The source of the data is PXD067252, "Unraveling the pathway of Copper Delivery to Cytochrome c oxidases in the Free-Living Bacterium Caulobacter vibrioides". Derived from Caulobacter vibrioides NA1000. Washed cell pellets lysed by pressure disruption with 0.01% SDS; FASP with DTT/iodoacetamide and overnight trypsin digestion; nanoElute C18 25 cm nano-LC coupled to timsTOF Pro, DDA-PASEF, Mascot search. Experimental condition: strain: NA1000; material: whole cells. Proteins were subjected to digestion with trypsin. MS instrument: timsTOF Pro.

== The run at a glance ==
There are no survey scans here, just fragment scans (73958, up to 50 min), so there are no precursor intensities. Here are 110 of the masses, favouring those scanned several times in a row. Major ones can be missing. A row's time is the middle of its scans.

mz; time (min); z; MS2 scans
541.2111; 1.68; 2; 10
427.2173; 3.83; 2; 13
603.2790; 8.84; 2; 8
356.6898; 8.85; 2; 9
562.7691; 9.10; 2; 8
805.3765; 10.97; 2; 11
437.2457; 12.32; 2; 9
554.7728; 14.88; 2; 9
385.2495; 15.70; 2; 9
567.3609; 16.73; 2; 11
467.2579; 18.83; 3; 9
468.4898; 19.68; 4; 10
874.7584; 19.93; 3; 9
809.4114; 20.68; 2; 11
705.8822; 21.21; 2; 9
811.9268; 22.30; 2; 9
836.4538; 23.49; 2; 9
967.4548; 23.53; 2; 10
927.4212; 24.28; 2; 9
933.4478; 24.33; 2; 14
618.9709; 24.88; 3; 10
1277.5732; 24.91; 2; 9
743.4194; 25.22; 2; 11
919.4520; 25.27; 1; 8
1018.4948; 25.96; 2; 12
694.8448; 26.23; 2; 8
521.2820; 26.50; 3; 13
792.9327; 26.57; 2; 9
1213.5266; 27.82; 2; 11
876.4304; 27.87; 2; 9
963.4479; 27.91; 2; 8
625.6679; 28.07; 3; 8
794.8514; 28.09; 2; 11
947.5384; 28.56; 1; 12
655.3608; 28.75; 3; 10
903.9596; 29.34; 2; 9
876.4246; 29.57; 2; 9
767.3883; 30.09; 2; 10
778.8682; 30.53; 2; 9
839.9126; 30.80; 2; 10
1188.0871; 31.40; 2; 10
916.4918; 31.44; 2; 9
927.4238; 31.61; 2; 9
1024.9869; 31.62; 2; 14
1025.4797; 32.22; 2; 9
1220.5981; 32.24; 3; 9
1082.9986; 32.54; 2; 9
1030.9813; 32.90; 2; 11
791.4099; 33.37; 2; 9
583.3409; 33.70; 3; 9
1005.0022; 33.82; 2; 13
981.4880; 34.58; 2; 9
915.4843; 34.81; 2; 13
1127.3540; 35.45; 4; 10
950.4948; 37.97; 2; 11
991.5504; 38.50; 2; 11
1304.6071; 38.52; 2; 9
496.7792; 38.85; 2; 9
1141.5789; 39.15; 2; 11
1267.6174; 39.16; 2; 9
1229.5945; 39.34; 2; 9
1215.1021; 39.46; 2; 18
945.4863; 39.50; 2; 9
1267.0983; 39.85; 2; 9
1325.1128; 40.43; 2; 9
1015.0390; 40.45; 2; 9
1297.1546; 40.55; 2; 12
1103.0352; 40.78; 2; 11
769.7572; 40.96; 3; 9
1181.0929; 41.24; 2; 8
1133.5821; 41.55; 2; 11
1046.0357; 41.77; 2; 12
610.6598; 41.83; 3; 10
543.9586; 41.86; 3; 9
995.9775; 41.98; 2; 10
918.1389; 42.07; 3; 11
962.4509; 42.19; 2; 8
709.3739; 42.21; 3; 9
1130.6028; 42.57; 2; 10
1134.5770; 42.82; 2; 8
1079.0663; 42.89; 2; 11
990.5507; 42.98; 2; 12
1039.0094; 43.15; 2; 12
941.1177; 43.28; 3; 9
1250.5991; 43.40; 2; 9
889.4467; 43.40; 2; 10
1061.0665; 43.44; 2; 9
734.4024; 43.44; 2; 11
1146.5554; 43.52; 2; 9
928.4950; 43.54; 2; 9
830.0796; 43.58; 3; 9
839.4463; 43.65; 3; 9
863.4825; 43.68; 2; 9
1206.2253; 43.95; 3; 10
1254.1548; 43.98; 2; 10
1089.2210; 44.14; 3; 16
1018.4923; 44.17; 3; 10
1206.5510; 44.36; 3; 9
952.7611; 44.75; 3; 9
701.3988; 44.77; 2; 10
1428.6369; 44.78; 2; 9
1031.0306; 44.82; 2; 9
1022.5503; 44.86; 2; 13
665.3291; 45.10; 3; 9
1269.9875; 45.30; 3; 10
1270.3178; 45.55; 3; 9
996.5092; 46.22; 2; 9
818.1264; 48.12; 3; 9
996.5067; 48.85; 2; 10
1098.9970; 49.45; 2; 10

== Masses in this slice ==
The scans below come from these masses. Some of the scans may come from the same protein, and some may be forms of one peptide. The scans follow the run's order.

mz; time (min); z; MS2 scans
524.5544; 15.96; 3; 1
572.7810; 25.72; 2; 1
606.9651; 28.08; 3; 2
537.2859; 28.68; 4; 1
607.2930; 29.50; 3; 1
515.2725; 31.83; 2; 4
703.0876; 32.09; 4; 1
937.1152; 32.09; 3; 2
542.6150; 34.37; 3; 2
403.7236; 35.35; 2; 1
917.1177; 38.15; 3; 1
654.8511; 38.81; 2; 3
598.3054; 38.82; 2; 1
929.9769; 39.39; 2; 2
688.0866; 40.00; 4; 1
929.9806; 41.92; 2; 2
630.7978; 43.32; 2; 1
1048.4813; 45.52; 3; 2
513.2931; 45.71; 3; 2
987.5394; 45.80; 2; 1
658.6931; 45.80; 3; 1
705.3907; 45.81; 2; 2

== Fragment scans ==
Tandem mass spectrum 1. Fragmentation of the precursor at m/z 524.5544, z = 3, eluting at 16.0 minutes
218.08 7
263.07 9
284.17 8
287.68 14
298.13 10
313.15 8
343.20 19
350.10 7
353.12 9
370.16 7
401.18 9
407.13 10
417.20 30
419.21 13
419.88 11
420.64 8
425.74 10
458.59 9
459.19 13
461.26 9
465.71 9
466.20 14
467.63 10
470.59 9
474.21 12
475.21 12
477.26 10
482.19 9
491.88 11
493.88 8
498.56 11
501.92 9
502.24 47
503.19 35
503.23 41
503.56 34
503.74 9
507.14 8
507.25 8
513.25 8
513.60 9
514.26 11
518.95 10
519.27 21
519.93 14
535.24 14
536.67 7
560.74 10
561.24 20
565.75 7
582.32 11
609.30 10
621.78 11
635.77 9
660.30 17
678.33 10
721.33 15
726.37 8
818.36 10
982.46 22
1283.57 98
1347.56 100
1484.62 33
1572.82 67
Fragment annotation:
1347.56	y10
1283.57	y10-CH4SO
503.19	b4
1484.62	y11
721.33	y5-NH3
535.24	y8(2+)
609.30	y4
477.26	y3-NH3
818.36	y6-NH3
350.10	internal-DM[Oxidation]S
Possible identities:
#1 SHYDM[Oxidation]SPEDYRR (prob. 90%)
Source protein: ROS/MUCR transcriptional regulator (CCNA_01418, A0A0H3C7B0)

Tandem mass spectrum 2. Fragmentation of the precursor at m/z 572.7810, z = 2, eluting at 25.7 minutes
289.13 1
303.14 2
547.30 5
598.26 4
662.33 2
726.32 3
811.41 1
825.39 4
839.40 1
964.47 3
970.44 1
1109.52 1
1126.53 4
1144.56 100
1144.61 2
Fragment annotation:
1144.56	p
547.30	y4
825.39	y6
598.26	b4
726.32	b5
964.47	y7-NH3
303.14	b2-NH3
662.33	y5
970.44	b7
289.13	y2-NH3
839.40	b6
811.41	a6
Possible identities:
#1 YRYDQLMR (prob. 99%)
Source protein: NADH-quinone oxidoreductase subunit H (nuoH, Q9A6Y1)

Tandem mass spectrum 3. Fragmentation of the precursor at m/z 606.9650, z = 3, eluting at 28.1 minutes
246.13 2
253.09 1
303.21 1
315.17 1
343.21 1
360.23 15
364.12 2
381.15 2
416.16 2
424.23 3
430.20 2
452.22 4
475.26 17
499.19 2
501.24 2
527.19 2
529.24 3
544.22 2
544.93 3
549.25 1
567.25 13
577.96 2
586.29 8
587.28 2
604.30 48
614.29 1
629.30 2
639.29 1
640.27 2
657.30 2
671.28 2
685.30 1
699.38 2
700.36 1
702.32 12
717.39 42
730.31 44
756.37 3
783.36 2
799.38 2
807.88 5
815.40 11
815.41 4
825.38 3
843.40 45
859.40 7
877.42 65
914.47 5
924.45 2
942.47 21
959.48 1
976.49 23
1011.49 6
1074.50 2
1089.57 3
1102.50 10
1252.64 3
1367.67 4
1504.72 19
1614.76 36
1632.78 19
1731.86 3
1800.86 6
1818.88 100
Fragment annotation:
1818.88	p
877.42	y7
604.30	y5
843.40	b7
730.31	b6
717.39	y6
1614.76	y13-H2O
976.49	y8
942.47	b8
1632.78	y13
1504.72	y12
475.26	y4
360.23	y3
567.25	b5
702.32	a6
815.40	a7
1102.50	b9
586.29	y5-H2O
914.47	a8
807.88	y13-H2O(2+)
1367.67	y11
452.22	b4
1089.57	y9
544.93	y13(3+)
825.38	b7-H2O
529.24	internal-HDYI
1252.64	y10
424.23	a4
1731.86	y14
544.22	internal-QHDY
381.15	internal-QHD
577.96	y14(3+)
416.16	internal-HDY
924.45	b8-H2O
1074.50	a9
699.38	y6-H2O
587.28	y5-NH3
343.21	y3-NH3
303.21	y2
700.36	y6-NH3
315.17	b3
253.09	internal-HD
549.25	b5-H2O
Possible identities:
#1 SVQHDYIVC[Carbamidomethyl]LEDGKR (prob. 99%)
Source protein: ROS/MUCR transcriptional regulator (CCNA_01418, A0A0H3C7B0)

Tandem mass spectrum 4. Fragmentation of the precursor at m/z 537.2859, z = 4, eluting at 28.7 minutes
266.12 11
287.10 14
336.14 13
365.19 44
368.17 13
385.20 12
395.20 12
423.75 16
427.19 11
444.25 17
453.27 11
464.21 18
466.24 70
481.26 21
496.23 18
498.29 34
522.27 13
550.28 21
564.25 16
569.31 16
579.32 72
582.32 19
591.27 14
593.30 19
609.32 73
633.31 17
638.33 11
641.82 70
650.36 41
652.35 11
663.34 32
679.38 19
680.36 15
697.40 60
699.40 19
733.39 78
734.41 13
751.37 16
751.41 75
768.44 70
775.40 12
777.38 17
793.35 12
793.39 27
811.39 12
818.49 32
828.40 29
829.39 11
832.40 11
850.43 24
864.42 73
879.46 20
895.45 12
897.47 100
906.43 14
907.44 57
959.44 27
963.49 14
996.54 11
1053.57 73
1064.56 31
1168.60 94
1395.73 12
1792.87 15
Fragment annotation:
897.47	y8
1168.60	y11
733.39	b8-H2O
751.41	b8
1053.57	y10
579.32	b6
641.82	y12(2+)
768.44	y7
466.24	b5
697.40	y6
365.19	internal-VHGA
650.36	b7
481.26	b10-NH3(2+)
879.46	y8-H2O
679.38	y6-H2O
633.31	y12-NH3(2+)
444.25	y4
423.75	b9-H2O(2+)
680.36	y6-NH3
287.10	internal-NDG
1395.73	y13
775.40	y15-H2O(2+)
395.20	b4
266.12	internal-HGA
996.54	y9
Possible identities:
#1 TVHGALATLNDGVEAPRPAEK (prob. 99%)
Source protein: ROS/MUCR transcriptional regulator (CCNA_01418, A0A0H3C7B0)

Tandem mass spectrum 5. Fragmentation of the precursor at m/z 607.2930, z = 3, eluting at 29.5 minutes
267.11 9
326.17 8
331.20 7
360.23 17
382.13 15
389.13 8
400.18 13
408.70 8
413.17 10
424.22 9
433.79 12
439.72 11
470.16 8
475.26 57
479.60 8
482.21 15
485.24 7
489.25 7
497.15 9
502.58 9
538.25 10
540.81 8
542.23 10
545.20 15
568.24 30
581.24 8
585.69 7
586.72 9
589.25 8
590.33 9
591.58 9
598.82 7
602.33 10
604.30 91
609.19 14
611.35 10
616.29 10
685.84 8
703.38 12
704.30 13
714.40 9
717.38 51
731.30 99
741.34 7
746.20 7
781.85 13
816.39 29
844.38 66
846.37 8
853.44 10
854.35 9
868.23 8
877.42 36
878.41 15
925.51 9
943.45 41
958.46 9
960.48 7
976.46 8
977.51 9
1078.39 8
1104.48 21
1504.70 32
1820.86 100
Compared with scan 3, this peptide measures about 0.98 Da heavier. Recurring here: that scan's y3, y4, y5, y6, y7 and y12. Moved by the same mass: scan 3's b5 to 568.24, b6 to 731.30, b7 to 844.38, b8 to 943.45.
Fragment annotation:
731.30	b6
604.30	y5
844.38	b7
475.26	y4
717.38	y6
943.45	b8
877.42	y7
1504.70	y12
568.24	b5
816.39	a7
360.23	y3
382.13	internal-Q[Deamidated]HD
958.46	y8-H2O
Possible identities:
#1 SVQ[Deamidated]HDYIVC[Carbamidomethyl]LEDGKR (prob. 90%)
Source protein: ROS/MUCR transcriptional regulator (CCNA_01418, A0A0H3C7B0)

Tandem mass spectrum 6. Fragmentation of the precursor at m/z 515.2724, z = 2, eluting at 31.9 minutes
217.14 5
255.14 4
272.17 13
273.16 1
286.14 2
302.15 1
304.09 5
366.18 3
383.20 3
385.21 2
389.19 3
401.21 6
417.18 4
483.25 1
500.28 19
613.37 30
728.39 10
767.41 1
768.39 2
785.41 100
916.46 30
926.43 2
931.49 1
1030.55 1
Fragment annotation:
785.41	y7
613.37	y5
916.46	y8
500.28	y4
272.17	y2
728.39	y6
401.21	y3
304.09	internal-MGD
217.14	a2
417.18	b4
255.14	y2-NH3
389.19	a4
383.20	y3-H2O
286.14	internal-GDL
385.21	internal-GDLV
768.39	y7-NH3
767.41	y7-H2O
483.25	y4-NH3
302.15	b3
Possible identities:
#1 LMGDLVEPR (prob. 99%)
Source protein: DNA gyrase subunit B (gyrB, B8GXQ0)

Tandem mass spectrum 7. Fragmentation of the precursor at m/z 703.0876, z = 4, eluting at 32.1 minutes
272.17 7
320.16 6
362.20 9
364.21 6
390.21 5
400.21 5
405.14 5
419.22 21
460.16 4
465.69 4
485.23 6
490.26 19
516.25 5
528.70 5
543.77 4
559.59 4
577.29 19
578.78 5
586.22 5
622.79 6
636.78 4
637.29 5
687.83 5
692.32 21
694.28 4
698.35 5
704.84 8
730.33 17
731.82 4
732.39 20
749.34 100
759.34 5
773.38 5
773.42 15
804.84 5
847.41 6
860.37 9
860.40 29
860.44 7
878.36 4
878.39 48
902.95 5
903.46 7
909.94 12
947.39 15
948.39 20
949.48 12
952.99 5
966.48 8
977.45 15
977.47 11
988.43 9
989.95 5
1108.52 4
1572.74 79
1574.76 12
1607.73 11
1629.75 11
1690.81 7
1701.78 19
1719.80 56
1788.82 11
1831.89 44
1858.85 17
Fragment annotation:
749.34	y9
1572.74	b14
1719.80	b15
878.39	y10
860.40	b15(2+)
692.32	y8
419.22	y5
577.29	y7
490.26	y6
1701.78	b15-H2O
730.33	b13(2+)
977.45	y11
947.39	b8
362.20	y4
860.37	y10-H2O
966.48	b17(2+)
390.21	internal-EIF
1108.52	b20-NH3(2+)
465.69	b8-NH3(2+)
Possible identities:
#1 LADC[Carbamidomethyl]SERDPAKSEIFIVEGDSAGGSAK (prob. 90%)
Source protein: DNA gyrase subunit B (gyrB, B8GXQ0)

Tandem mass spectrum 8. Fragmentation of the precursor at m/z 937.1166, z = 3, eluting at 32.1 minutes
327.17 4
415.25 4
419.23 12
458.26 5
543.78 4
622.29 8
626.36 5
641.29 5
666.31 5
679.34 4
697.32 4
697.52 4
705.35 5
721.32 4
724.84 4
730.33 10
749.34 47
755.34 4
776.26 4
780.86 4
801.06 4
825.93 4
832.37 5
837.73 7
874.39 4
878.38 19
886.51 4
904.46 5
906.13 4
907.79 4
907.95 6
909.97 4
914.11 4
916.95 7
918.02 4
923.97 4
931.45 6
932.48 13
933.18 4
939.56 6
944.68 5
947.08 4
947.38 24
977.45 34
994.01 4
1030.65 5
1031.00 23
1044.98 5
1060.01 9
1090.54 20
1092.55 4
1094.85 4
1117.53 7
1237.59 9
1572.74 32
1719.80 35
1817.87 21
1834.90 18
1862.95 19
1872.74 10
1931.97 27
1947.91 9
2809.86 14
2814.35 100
Same neutral mass as scan 7, at another charge and at about the same time. The peaks in common include scan 7's b8, b13(2+), b14, b15, y5, y9, y10 and y11.
Fragment annotation:
749.34	y9
1719.80	b15
977.45	y11
1572.74	b14
1931.97	b17
947.38	b8
1031.00	b18(2+)
1090.54	y12
878.38	y10
1862.95	y19
419.23	y5
730.33	b13(2+)
1237.59	y13
622.29	b11(2+)
916.95	b16(2+)
931.45	p-NH3(3+)
907.95	b16-H2O(2+)
458.26	internal-KSEI
832.37	b7
721.32	b13-H2O(2+)
Possible identities:
#1 LADC[Carbamidomethyl]SERDPAKSEIFIVEGDSAGGSAK (prob. 90%)
Source protein: DNA gyrase subunit B (gyrB, B8GXQ0)

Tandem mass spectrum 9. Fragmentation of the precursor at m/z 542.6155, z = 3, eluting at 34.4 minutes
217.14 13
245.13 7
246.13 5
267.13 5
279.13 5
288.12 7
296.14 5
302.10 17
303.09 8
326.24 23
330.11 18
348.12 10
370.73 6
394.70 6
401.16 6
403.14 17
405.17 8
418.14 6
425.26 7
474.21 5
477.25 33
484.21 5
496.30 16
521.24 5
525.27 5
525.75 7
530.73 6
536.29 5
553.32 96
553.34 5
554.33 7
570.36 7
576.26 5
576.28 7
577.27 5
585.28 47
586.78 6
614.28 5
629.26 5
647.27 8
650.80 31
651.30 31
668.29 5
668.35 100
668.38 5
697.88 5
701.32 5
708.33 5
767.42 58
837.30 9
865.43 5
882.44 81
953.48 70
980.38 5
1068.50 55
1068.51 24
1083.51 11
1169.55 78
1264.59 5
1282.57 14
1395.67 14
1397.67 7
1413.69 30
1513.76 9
Fragment annotation:
668.35	y6
553.32	y5
882.44	y8
1169.55	y11
953.48	y9
767.42	y7
585.28	y11(2+)
477.25	y9(2+)
651.30	y12(2+)+i
650.80	y12(2+)
1413.69	y13
1068.51	y10
326.24	b3
302.10	internal-DAD
403.14	internal-TDAD
496.30	y4
1282.57	y12-H2O
1395.67	y13-H2O
217.14	internal-LM-CO
525.75	y10-H2O(2+)
425.26	y3
245.13	internal-LM
576.28	y11-H2O(2+)
288.12	internal-TDA
401.16	internal-DADV
536.29	y5-NH3
Possible identities:
#1 IVLMTDADVDGAHIR (prob. 99%)
Source protein: DNA gyrase subunit B (gyrB, B8GXQ0)

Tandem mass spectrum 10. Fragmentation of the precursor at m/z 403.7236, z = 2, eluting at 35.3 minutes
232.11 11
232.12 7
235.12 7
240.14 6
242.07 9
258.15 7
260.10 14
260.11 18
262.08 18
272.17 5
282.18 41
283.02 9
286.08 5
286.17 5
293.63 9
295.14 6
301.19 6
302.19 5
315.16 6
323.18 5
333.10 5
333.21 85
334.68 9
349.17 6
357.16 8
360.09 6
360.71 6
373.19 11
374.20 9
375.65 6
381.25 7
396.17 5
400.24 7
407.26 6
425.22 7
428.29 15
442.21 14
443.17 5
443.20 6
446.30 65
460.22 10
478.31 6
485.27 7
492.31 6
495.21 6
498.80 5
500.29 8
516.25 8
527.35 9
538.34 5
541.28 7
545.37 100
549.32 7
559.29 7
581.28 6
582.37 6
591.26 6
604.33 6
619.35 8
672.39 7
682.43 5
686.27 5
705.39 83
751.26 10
Fragment annotation:
545.37	y5
333.21	y3
705.39	y6
446.30	y4
262.08	b2
428.29	y4-H2O
373.19	internal-C[Carbamidomethyl]VL
460.22	internal-C[Carbamidomethyl]VLS
527.35	y5-H2O
Possible identities:
#1 TC[Carbamidomethyl]VLSVK (prob. 95%)
Source protein: DNA gyrase subunit B (gyrB, B8GXQ0)

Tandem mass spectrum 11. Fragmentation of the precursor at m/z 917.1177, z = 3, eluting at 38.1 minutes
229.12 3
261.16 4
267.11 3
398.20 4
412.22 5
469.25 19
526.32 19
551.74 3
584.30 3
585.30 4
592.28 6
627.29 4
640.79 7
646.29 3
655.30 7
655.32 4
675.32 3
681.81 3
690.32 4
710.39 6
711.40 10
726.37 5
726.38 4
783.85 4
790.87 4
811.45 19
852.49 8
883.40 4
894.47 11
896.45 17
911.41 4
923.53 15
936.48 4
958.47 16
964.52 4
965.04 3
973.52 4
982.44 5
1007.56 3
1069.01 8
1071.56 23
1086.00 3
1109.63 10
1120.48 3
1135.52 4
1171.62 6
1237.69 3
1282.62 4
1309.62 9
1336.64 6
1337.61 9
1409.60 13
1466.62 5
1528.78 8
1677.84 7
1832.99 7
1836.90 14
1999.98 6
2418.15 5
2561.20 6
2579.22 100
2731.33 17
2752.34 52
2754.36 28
Fragment annotation:
2579.22	y25
1071.56	y10
469.25	y5
811.45	y8
958.47	y9
1069.01	y21(2+)
1528.78	y15
1999.98	y20
2561.20	y25-H2O
710.39	y7
2418.15	b23
690.32	b14(2+)
261.16	y3
1007.56	y10-CH4SO
Possible identities:
#1 GIPVDMHEGEGVSAAEVIM[Oxidation]TQLHAGGK (prob. 90%)
Source protein: DNA gyrase subunit B (gyrB, B8GXQ0)

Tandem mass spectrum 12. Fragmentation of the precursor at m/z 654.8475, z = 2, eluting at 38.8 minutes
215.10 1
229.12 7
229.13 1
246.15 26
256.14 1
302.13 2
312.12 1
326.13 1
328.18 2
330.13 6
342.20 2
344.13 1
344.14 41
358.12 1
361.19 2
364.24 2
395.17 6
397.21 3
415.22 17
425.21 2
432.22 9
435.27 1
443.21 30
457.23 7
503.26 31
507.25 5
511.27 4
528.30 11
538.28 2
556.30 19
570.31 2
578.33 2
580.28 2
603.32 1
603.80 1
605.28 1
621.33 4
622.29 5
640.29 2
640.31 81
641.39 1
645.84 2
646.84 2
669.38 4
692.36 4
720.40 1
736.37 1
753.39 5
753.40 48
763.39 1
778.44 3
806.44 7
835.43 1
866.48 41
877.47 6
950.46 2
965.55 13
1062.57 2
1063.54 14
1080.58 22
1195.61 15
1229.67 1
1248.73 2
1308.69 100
Fragment annotation:
1308.69	p
640.31	y6
753.40	y7
344.14	b3
866.48	y8
503.26	y5
443.21	b4
246.15	y2
1080.58	y10
556.30	b5
415.22	a4
1195.61	y11
1063.54	b10
965.55	y9
528.30	a5
432.22	y4
229.12	b2
806.44	b7
395.17	internal-HAAD
877.47	b8
330.13	internal-DDV
669.38	b6
778.44	a7
425.21	b4-H2O
361.19	y3
328.18	internal-DVL
1062.57	y10-H2O
538.28	b5-H2O
364.24	internal-LLH
645.84	p-H2O(2+)
229.13	y2-NH3
435.27	internal-LLHA
641.39	a6
736.37	y7-NH3
326.13	b3-H2O
Possible identities:
#1 LDDVLLHAADAR (prob. 99%)
Source protein: DNA gyrase subunit B (gyrB, B8GXQ0)

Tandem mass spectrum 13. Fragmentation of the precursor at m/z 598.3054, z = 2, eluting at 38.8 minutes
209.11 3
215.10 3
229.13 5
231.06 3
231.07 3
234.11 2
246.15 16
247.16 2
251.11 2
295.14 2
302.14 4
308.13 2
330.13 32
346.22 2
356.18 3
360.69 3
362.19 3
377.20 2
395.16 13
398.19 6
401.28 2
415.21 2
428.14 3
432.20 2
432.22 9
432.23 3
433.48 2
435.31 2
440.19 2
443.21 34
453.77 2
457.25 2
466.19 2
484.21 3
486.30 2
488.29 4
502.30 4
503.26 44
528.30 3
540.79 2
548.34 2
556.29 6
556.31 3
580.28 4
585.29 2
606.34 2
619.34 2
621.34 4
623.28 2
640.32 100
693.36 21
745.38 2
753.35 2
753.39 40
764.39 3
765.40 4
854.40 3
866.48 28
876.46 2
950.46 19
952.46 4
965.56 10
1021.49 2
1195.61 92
Against scan 12, this peptide measures about 113.08 Da lighter. The peaks in common include that scan's y2, y4, y5, y6, y7, y8 and y9. Moved by the same mass: scan 12's b3 to 231.06 (b2 here), b4 to 330.13 (b3 here), b5 to 443.21 (b4 here), b6 to 556.29 (b5 here), b7 to 693.36 (b6 here).
Fragment annotation:
640.32	y6
1195.61	p
503.26	y5
753.39	y7
443.21	b4
330.13	b3
866.48	y8
693.36	b6
950.46	b9
246.15	y2
395.16	internal-HAAD
965.56	y9
432.22	y4
556.29	b5
229.13	y2-NH3
302.14	a3
215.10	internal-DV
528.30	a5
231.06	b2
764.39	b7
377.20	y7(2+)
540.79	y10(2+)
1021.49	b10
Possible identities:
#1 DDVLLHAADAR (prob. 99%)
Source protein: DNA gyrase subunit B (gyrB, B8GXQ0)

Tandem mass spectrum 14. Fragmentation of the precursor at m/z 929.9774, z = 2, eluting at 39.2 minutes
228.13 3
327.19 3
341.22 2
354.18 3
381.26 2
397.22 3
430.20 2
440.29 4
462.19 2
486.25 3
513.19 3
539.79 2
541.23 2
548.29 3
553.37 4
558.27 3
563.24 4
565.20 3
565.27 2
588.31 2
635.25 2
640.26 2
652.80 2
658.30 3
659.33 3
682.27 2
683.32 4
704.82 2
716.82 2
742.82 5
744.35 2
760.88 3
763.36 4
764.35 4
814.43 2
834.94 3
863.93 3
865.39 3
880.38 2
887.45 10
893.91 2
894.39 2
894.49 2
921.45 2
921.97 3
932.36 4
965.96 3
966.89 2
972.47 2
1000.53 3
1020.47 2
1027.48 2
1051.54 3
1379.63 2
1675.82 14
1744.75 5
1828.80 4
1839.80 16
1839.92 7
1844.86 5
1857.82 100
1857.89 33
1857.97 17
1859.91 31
Fragment annotation:
440.29	b4
763.36	y7
553.37	b5
563.24	y5
228.13	b2
462.19	y4
Possible identities:
#1 VQVILNADGSVTVTDDGR (prob. 90%)
Source protein: DNA gyrase subunit B (gyrB, B8GXQ0)

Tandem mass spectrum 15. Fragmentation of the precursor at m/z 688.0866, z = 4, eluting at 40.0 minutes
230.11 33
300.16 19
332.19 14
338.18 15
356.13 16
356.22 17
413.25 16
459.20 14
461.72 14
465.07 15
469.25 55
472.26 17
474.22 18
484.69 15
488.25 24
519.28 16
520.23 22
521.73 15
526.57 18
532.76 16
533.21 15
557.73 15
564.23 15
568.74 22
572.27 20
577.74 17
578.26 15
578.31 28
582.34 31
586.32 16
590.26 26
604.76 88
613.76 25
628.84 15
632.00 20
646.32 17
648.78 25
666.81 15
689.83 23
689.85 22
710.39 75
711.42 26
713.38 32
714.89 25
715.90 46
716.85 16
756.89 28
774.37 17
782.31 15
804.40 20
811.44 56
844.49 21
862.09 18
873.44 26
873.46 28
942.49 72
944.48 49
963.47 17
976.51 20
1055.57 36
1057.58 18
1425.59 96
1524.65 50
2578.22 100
Same neutral mass as scan 11, at another charge, but 2 min later. A modification may sit on another residue here, which would move the fragments between the two sites. The peaks in common include scan 11's y5, y7 and y8.
Fragment annotation:
710.39	y7
942.49	y9
811.44	y8
469.25	y5
1055.57	y10
230.11	internal-SAA
713.38	y14(2+)
582.34	y6
756.89	y15(2+)
300.16	internal-AEV
519.28	y10-H2O(2+)
332.19	y4
Possible identities:
#1 GIPVDM[Oxidation]HEGEGVSAAEVIMTQLHAGGK (prob. 90%)
Source protein: DNA gyrase subunit B (gyrB, B8GXQ0)

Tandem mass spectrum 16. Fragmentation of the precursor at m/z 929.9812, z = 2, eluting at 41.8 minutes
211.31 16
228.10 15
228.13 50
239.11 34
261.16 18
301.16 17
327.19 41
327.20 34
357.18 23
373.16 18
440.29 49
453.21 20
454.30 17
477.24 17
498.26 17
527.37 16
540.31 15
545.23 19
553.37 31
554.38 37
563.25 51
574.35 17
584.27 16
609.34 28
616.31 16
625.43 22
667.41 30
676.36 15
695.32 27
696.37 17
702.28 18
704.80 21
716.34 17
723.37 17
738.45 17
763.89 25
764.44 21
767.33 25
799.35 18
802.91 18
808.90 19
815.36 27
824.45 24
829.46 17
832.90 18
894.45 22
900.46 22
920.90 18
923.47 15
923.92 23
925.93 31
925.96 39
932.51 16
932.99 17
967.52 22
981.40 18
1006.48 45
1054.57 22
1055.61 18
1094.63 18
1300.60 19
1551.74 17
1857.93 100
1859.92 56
The same precursor as scan 14, but 3 min later. Shared peaks include scan 14's b2, b4, b5 and y5.
Fragment annotation:
563.25	y5
228.13	b2
440.29	b4
1006.48	y10
327.20	b3
553.37	b5
667.41	b6
545.23	y5-H2O
738.45	b7
454.30	internal-QVIL
Possible identities:
#1 VQVILNADGSVTVTDDGR (prob. 90%)
Source protein: DNA gyrase subunit B (gyrB, B8GXQ0)

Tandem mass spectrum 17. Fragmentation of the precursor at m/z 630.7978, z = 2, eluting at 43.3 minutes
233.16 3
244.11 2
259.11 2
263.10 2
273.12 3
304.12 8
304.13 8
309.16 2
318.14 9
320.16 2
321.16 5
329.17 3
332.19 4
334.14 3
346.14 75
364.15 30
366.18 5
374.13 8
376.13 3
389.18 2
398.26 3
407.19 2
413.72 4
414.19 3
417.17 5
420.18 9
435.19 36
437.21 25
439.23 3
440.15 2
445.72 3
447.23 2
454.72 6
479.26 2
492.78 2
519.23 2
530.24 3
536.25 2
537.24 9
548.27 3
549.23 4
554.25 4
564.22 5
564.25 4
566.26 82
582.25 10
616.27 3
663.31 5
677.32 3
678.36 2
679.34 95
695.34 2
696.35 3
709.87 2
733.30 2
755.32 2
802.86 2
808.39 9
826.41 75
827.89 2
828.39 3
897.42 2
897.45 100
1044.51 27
Fragment annotation:
897.45	y7
679.34	y5
566.26	y4
346.14	b3-H2O
826.41	y6
435.19	b4
364.15	b3
1044.51	y8
437.21	y3
582.25	b5
420.18	y3-NH3
366.18	internal-FAF
549.23	y4-NH3
564.25	b5-H2O
273.12	y2-NH3
677.32	b6-H2O
407.19	a4
695.34	b6
263.10	internal-FD
479.26	internal-FAFI
Possible identities:
#1 DTFAFIEFDR (prob. 99%)
Source protein: DNA gyrase subunit B (gyrB, B8GXQ0)

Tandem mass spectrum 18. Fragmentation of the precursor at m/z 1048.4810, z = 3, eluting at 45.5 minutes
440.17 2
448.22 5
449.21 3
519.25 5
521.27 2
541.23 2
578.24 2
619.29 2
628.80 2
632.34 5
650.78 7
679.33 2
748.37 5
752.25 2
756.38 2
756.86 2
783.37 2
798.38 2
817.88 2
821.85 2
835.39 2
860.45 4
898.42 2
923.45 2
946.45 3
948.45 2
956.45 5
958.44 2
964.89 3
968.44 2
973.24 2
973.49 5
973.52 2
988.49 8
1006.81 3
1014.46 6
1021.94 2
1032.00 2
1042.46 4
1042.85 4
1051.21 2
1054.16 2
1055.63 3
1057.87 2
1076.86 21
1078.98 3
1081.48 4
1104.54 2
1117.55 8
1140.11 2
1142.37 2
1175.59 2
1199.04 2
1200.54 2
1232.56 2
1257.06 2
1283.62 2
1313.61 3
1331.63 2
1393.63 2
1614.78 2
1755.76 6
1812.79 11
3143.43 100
Fragment annotation:
3143.43	p
1812.79	b16
1117.55	y11
1755.76	b15
448.22	y4
956.45	b17(2+)
519.25	y5
632.34	y6
860.45	y8
1042.46	b19(2+)
1313.61	y13-H2O
1232.56	y12
835.39	b7
541.23	b9(2+)
1331.63	y13
1032.00	y20(2+)
1199.04	b22(2+)
Possible identities:
#1 YLKDDAEMDAFLVDEGVDGAELDLASGER (prob. 90%)
Source protein: DNA gyrase subunit B (gyrB, B8GXQ0)

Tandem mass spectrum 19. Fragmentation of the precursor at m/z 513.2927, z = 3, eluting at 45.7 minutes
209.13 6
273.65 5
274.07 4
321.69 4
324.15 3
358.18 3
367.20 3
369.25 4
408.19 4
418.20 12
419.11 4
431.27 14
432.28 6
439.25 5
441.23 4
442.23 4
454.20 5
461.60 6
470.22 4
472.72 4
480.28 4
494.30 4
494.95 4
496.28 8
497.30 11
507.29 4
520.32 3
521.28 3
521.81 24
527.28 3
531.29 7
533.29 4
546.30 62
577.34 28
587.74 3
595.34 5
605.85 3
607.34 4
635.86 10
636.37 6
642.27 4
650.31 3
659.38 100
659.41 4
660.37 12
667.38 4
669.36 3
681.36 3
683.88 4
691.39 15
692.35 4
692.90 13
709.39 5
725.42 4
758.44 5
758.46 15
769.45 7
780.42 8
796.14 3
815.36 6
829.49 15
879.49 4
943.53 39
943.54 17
Fragment annotation:
659.38	y6
546.30	y5
943.53	y9
577.34	b6-H2O
521.81	y10(2+)
758.46	y7
829.49	y8
431.27	y4
635.86	y12(2+)
496.28	b5
780.42	b8
595.34	b6
273.65	y5(2+)
439.25	internal-PLDL
709.39	b7
683.88	y13-NH3(2+)
692.35	b7-NH3
879.49	b9
442.23	internal-DLVN
507.29	p-H2O(3+)
Possible identities:
#1 GPLDLVNAVLDAGRK (prob. 99%)
Source protein: DNA gyrase subunit B (gyrB, B8GXQ0)

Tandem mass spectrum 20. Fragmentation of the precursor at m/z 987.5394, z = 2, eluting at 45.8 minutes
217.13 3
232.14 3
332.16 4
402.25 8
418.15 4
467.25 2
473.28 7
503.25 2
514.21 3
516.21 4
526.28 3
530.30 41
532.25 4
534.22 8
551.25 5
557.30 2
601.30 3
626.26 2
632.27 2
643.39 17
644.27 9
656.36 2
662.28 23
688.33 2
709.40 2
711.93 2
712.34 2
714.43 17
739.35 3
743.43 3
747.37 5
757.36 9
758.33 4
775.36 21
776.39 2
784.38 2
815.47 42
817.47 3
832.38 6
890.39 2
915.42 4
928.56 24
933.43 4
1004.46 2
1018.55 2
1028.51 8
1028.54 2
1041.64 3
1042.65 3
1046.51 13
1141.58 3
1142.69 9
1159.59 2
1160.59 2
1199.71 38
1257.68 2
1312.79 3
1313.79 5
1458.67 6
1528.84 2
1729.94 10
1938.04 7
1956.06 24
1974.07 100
Fragment annotation:
1974.07	p
815.47	y9
530.30	y6
1199.71	y13
928.56	y10
662.28	b6
775.36	b7
714.43	y8
643.39	y7
1046.51	b10
1729.94	y18
757.36	b7-H2O
1142.69	y12
644.27	b6-H2O
402.25	y4
1028.51	b10-H2O
534.22	b5
473.28	y5
832.38	b8
747.37	a7
1313.79	y14+i
915.42	b9-H2O
332.16	b3
516.21	b5-H2O
933.43	b9
758.33	b7-NH3
1312.79	y14
1042.65	y11+i
1141.58	b11-H2O
1041.64	y11
217.13	a2
232.14	y2
1160.59	b11+i
711.93	y15-H2O(2+)
1159.59	b11
Possible identities:
#1 MLSSDQIGTLITALGAGIGR (prob. 99%)
Source protein: DNA gyrase subunit B (gyrB, B8GXQ0)

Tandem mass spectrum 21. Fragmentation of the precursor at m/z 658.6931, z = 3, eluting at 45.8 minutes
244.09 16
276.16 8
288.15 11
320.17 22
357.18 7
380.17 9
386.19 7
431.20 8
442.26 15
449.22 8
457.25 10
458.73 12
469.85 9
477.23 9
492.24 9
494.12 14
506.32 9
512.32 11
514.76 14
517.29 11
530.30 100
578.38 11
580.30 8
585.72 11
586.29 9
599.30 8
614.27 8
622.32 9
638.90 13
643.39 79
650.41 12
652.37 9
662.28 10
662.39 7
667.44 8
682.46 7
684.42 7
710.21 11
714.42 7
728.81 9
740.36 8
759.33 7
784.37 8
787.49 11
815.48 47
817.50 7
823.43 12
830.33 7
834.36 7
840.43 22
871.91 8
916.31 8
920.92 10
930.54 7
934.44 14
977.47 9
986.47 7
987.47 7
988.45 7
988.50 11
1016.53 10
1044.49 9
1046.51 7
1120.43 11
The same neutral mass as scan 20, in a different charge state and at about the same time. Recurring here: scan 20's b6, b10, y6, y7, y8 and y9.
Fragment annotation:
530.30	y6
643.39	y7
815.48	y9
512.32	y11-H2O(2+)
662.28	b6
714.42	y8
1046.51	b10
Possible identities:
#1 MLSSDQIGTLITALGAGIGR (prob. 90%)
Source protein: DNA gyrase subunit B (gyrB, B8GXQ0)

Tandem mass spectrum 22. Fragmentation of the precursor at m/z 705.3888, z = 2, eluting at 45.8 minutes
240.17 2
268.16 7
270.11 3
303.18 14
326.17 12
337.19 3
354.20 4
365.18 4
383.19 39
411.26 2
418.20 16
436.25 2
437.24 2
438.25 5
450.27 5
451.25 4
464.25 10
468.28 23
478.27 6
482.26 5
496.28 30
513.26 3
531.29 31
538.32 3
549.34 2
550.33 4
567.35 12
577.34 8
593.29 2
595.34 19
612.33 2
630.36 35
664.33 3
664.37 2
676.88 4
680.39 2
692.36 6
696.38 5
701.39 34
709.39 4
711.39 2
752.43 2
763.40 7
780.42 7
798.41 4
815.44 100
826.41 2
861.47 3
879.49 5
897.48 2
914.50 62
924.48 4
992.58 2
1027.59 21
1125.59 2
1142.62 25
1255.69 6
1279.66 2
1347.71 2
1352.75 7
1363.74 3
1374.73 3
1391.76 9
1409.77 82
Against scan 19, this peptide measures about 128.09 Da lighter. The peaks in common include that scan's b5, b6, b7, b8 and b9. Shifted by that mass: scan 19's y4 to 303.18 (y3 here), y5 to 418.20 (y4 here), y6 to 531.29 (y5 here), y7 to 630.36 (y6 here), y8 to 701.39 (y7 here).
Fragment annotation:
815.44	y8
1409.77	p
914.50	y9
383.19	b4
630.36	y6
701.39	y7
531.29	y5
496.28	b5
1142.62	y11
468.28	a5
1027.59	y10
595.34	b6
418.20	y4
303.18	y3
567.35	a6
326.17	internal-PLD
577.34	b6-H2O
1352.75	y13
780.42	b8
763.40	b8-NH3
268.16	b3
1255.69	y12
478.27	b5-H2O
692.36	b7-NH3
879.49	b9
696.38	p-H2O(2+)
676.88	y13(2+)
798.41	y8-NH3
709.39	b7
365.18	b4-H2O
538.32	internal-PLDLV
897.48	y9-NH3
240.17	a3
992.58	b10
752.43	a8
1125.59	y11-NH3
Possible identities:
#1 GPLDLVNAVLDAGR (prob. 99%)
Source protein: DNA gyrase subunit B (gyrB, B8GXQ0)

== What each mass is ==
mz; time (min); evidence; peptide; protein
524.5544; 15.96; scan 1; SHYDM[Oxidation]SPEDYRR; ROS/MUCR transcriptional regulator (A0A0H3C7B0)
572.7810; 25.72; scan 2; YRYDQLMR; nuoH
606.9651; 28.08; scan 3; SVQHDYIVC[Carbamidomethyl]LEDGKR; ROS/MUCR transcriptional regulator (A0A0H3C7B0)
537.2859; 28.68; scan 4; TVHGALATLNDGVEAPRPAEK; ROS/MUCR transcriptional regulator (A0A0H3C7B0)
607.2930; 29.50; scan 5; SVQ[Deamidated]HDYIVC[Carbamidomethyl]LEDGKR; ROS/MUCR transcriptional regulator (A0A0H3C7B0)
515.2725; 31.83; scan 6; LMGDLVEPR; gyrB
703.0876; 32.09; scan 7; LADC[Carbamidomethyl]SERDPAKSEIFIVEGDSAGGSAK; gyrB
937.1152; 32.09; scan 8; LADC[Carbamidomethyl]SERDPAKSEIFIVEGDSAGGSAK; gyrB
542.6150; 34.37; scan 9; IVLMTDADVDGAHIR; gyrB
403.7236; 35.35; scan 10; TC[Carbamidomethyl]VLSVK; gyrB
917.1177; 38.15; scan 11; GIPVDMHEGEGVSAAEVIM[Oxidation]TQLHAGGK; gyrB
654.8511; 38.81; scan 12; LDDVLLHAADAR; gyrB
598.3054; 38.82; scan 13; DDVLLHAADAR; gyrB
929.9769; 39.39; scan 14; VQVILNADGSVTVTDDGR; gyrB
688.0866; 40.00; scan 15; GIPVDM[Oxidation]HEGEGVSAAEVIMTQLHAGGK; gyrB
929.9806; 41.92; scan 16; VQVILNADGSVTVTDDGR; gyrB
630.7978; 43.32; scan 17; DTFAFIEFDR; gyrB
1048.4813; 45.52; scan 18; YLKDDAEMDAFLVDEGVDGAELDLASGER; gyrB
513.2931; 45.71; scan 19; GPLDLVNAVLDAGRK; gyrB
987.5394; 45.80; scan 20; MLSSDQIGTLITALGAGIGR; gyrB
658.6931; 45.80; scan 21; MLSSDQIGTLITALGAGIGR; gyrB
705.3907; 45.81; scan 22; GPLDLVNAVLDAGR; gyrB

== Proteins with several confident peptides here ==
- Scans 1, 3, 4 and 5: 3 peptides of ROS/MUCR transcriptional regulator (CCNA_01418, A0A0H3C7B0). These scans cover residues 47-67, 77-91 and 101-112 of its 148 residues.
- Scans 6, 7, 8, 9, 10, 11, 12, 13, 14, 15, 16, 17, 18, 19, 20, 21 and 22: 13 peptides of DNA gyrase subunit B (gyrB, B8GXQ0). These scans cover residues 64-108, 190-199, 337-343, 424-450, 478-497, 510-524, 562-590, 679-690, 720-734 and 782-790 of its 805 residues.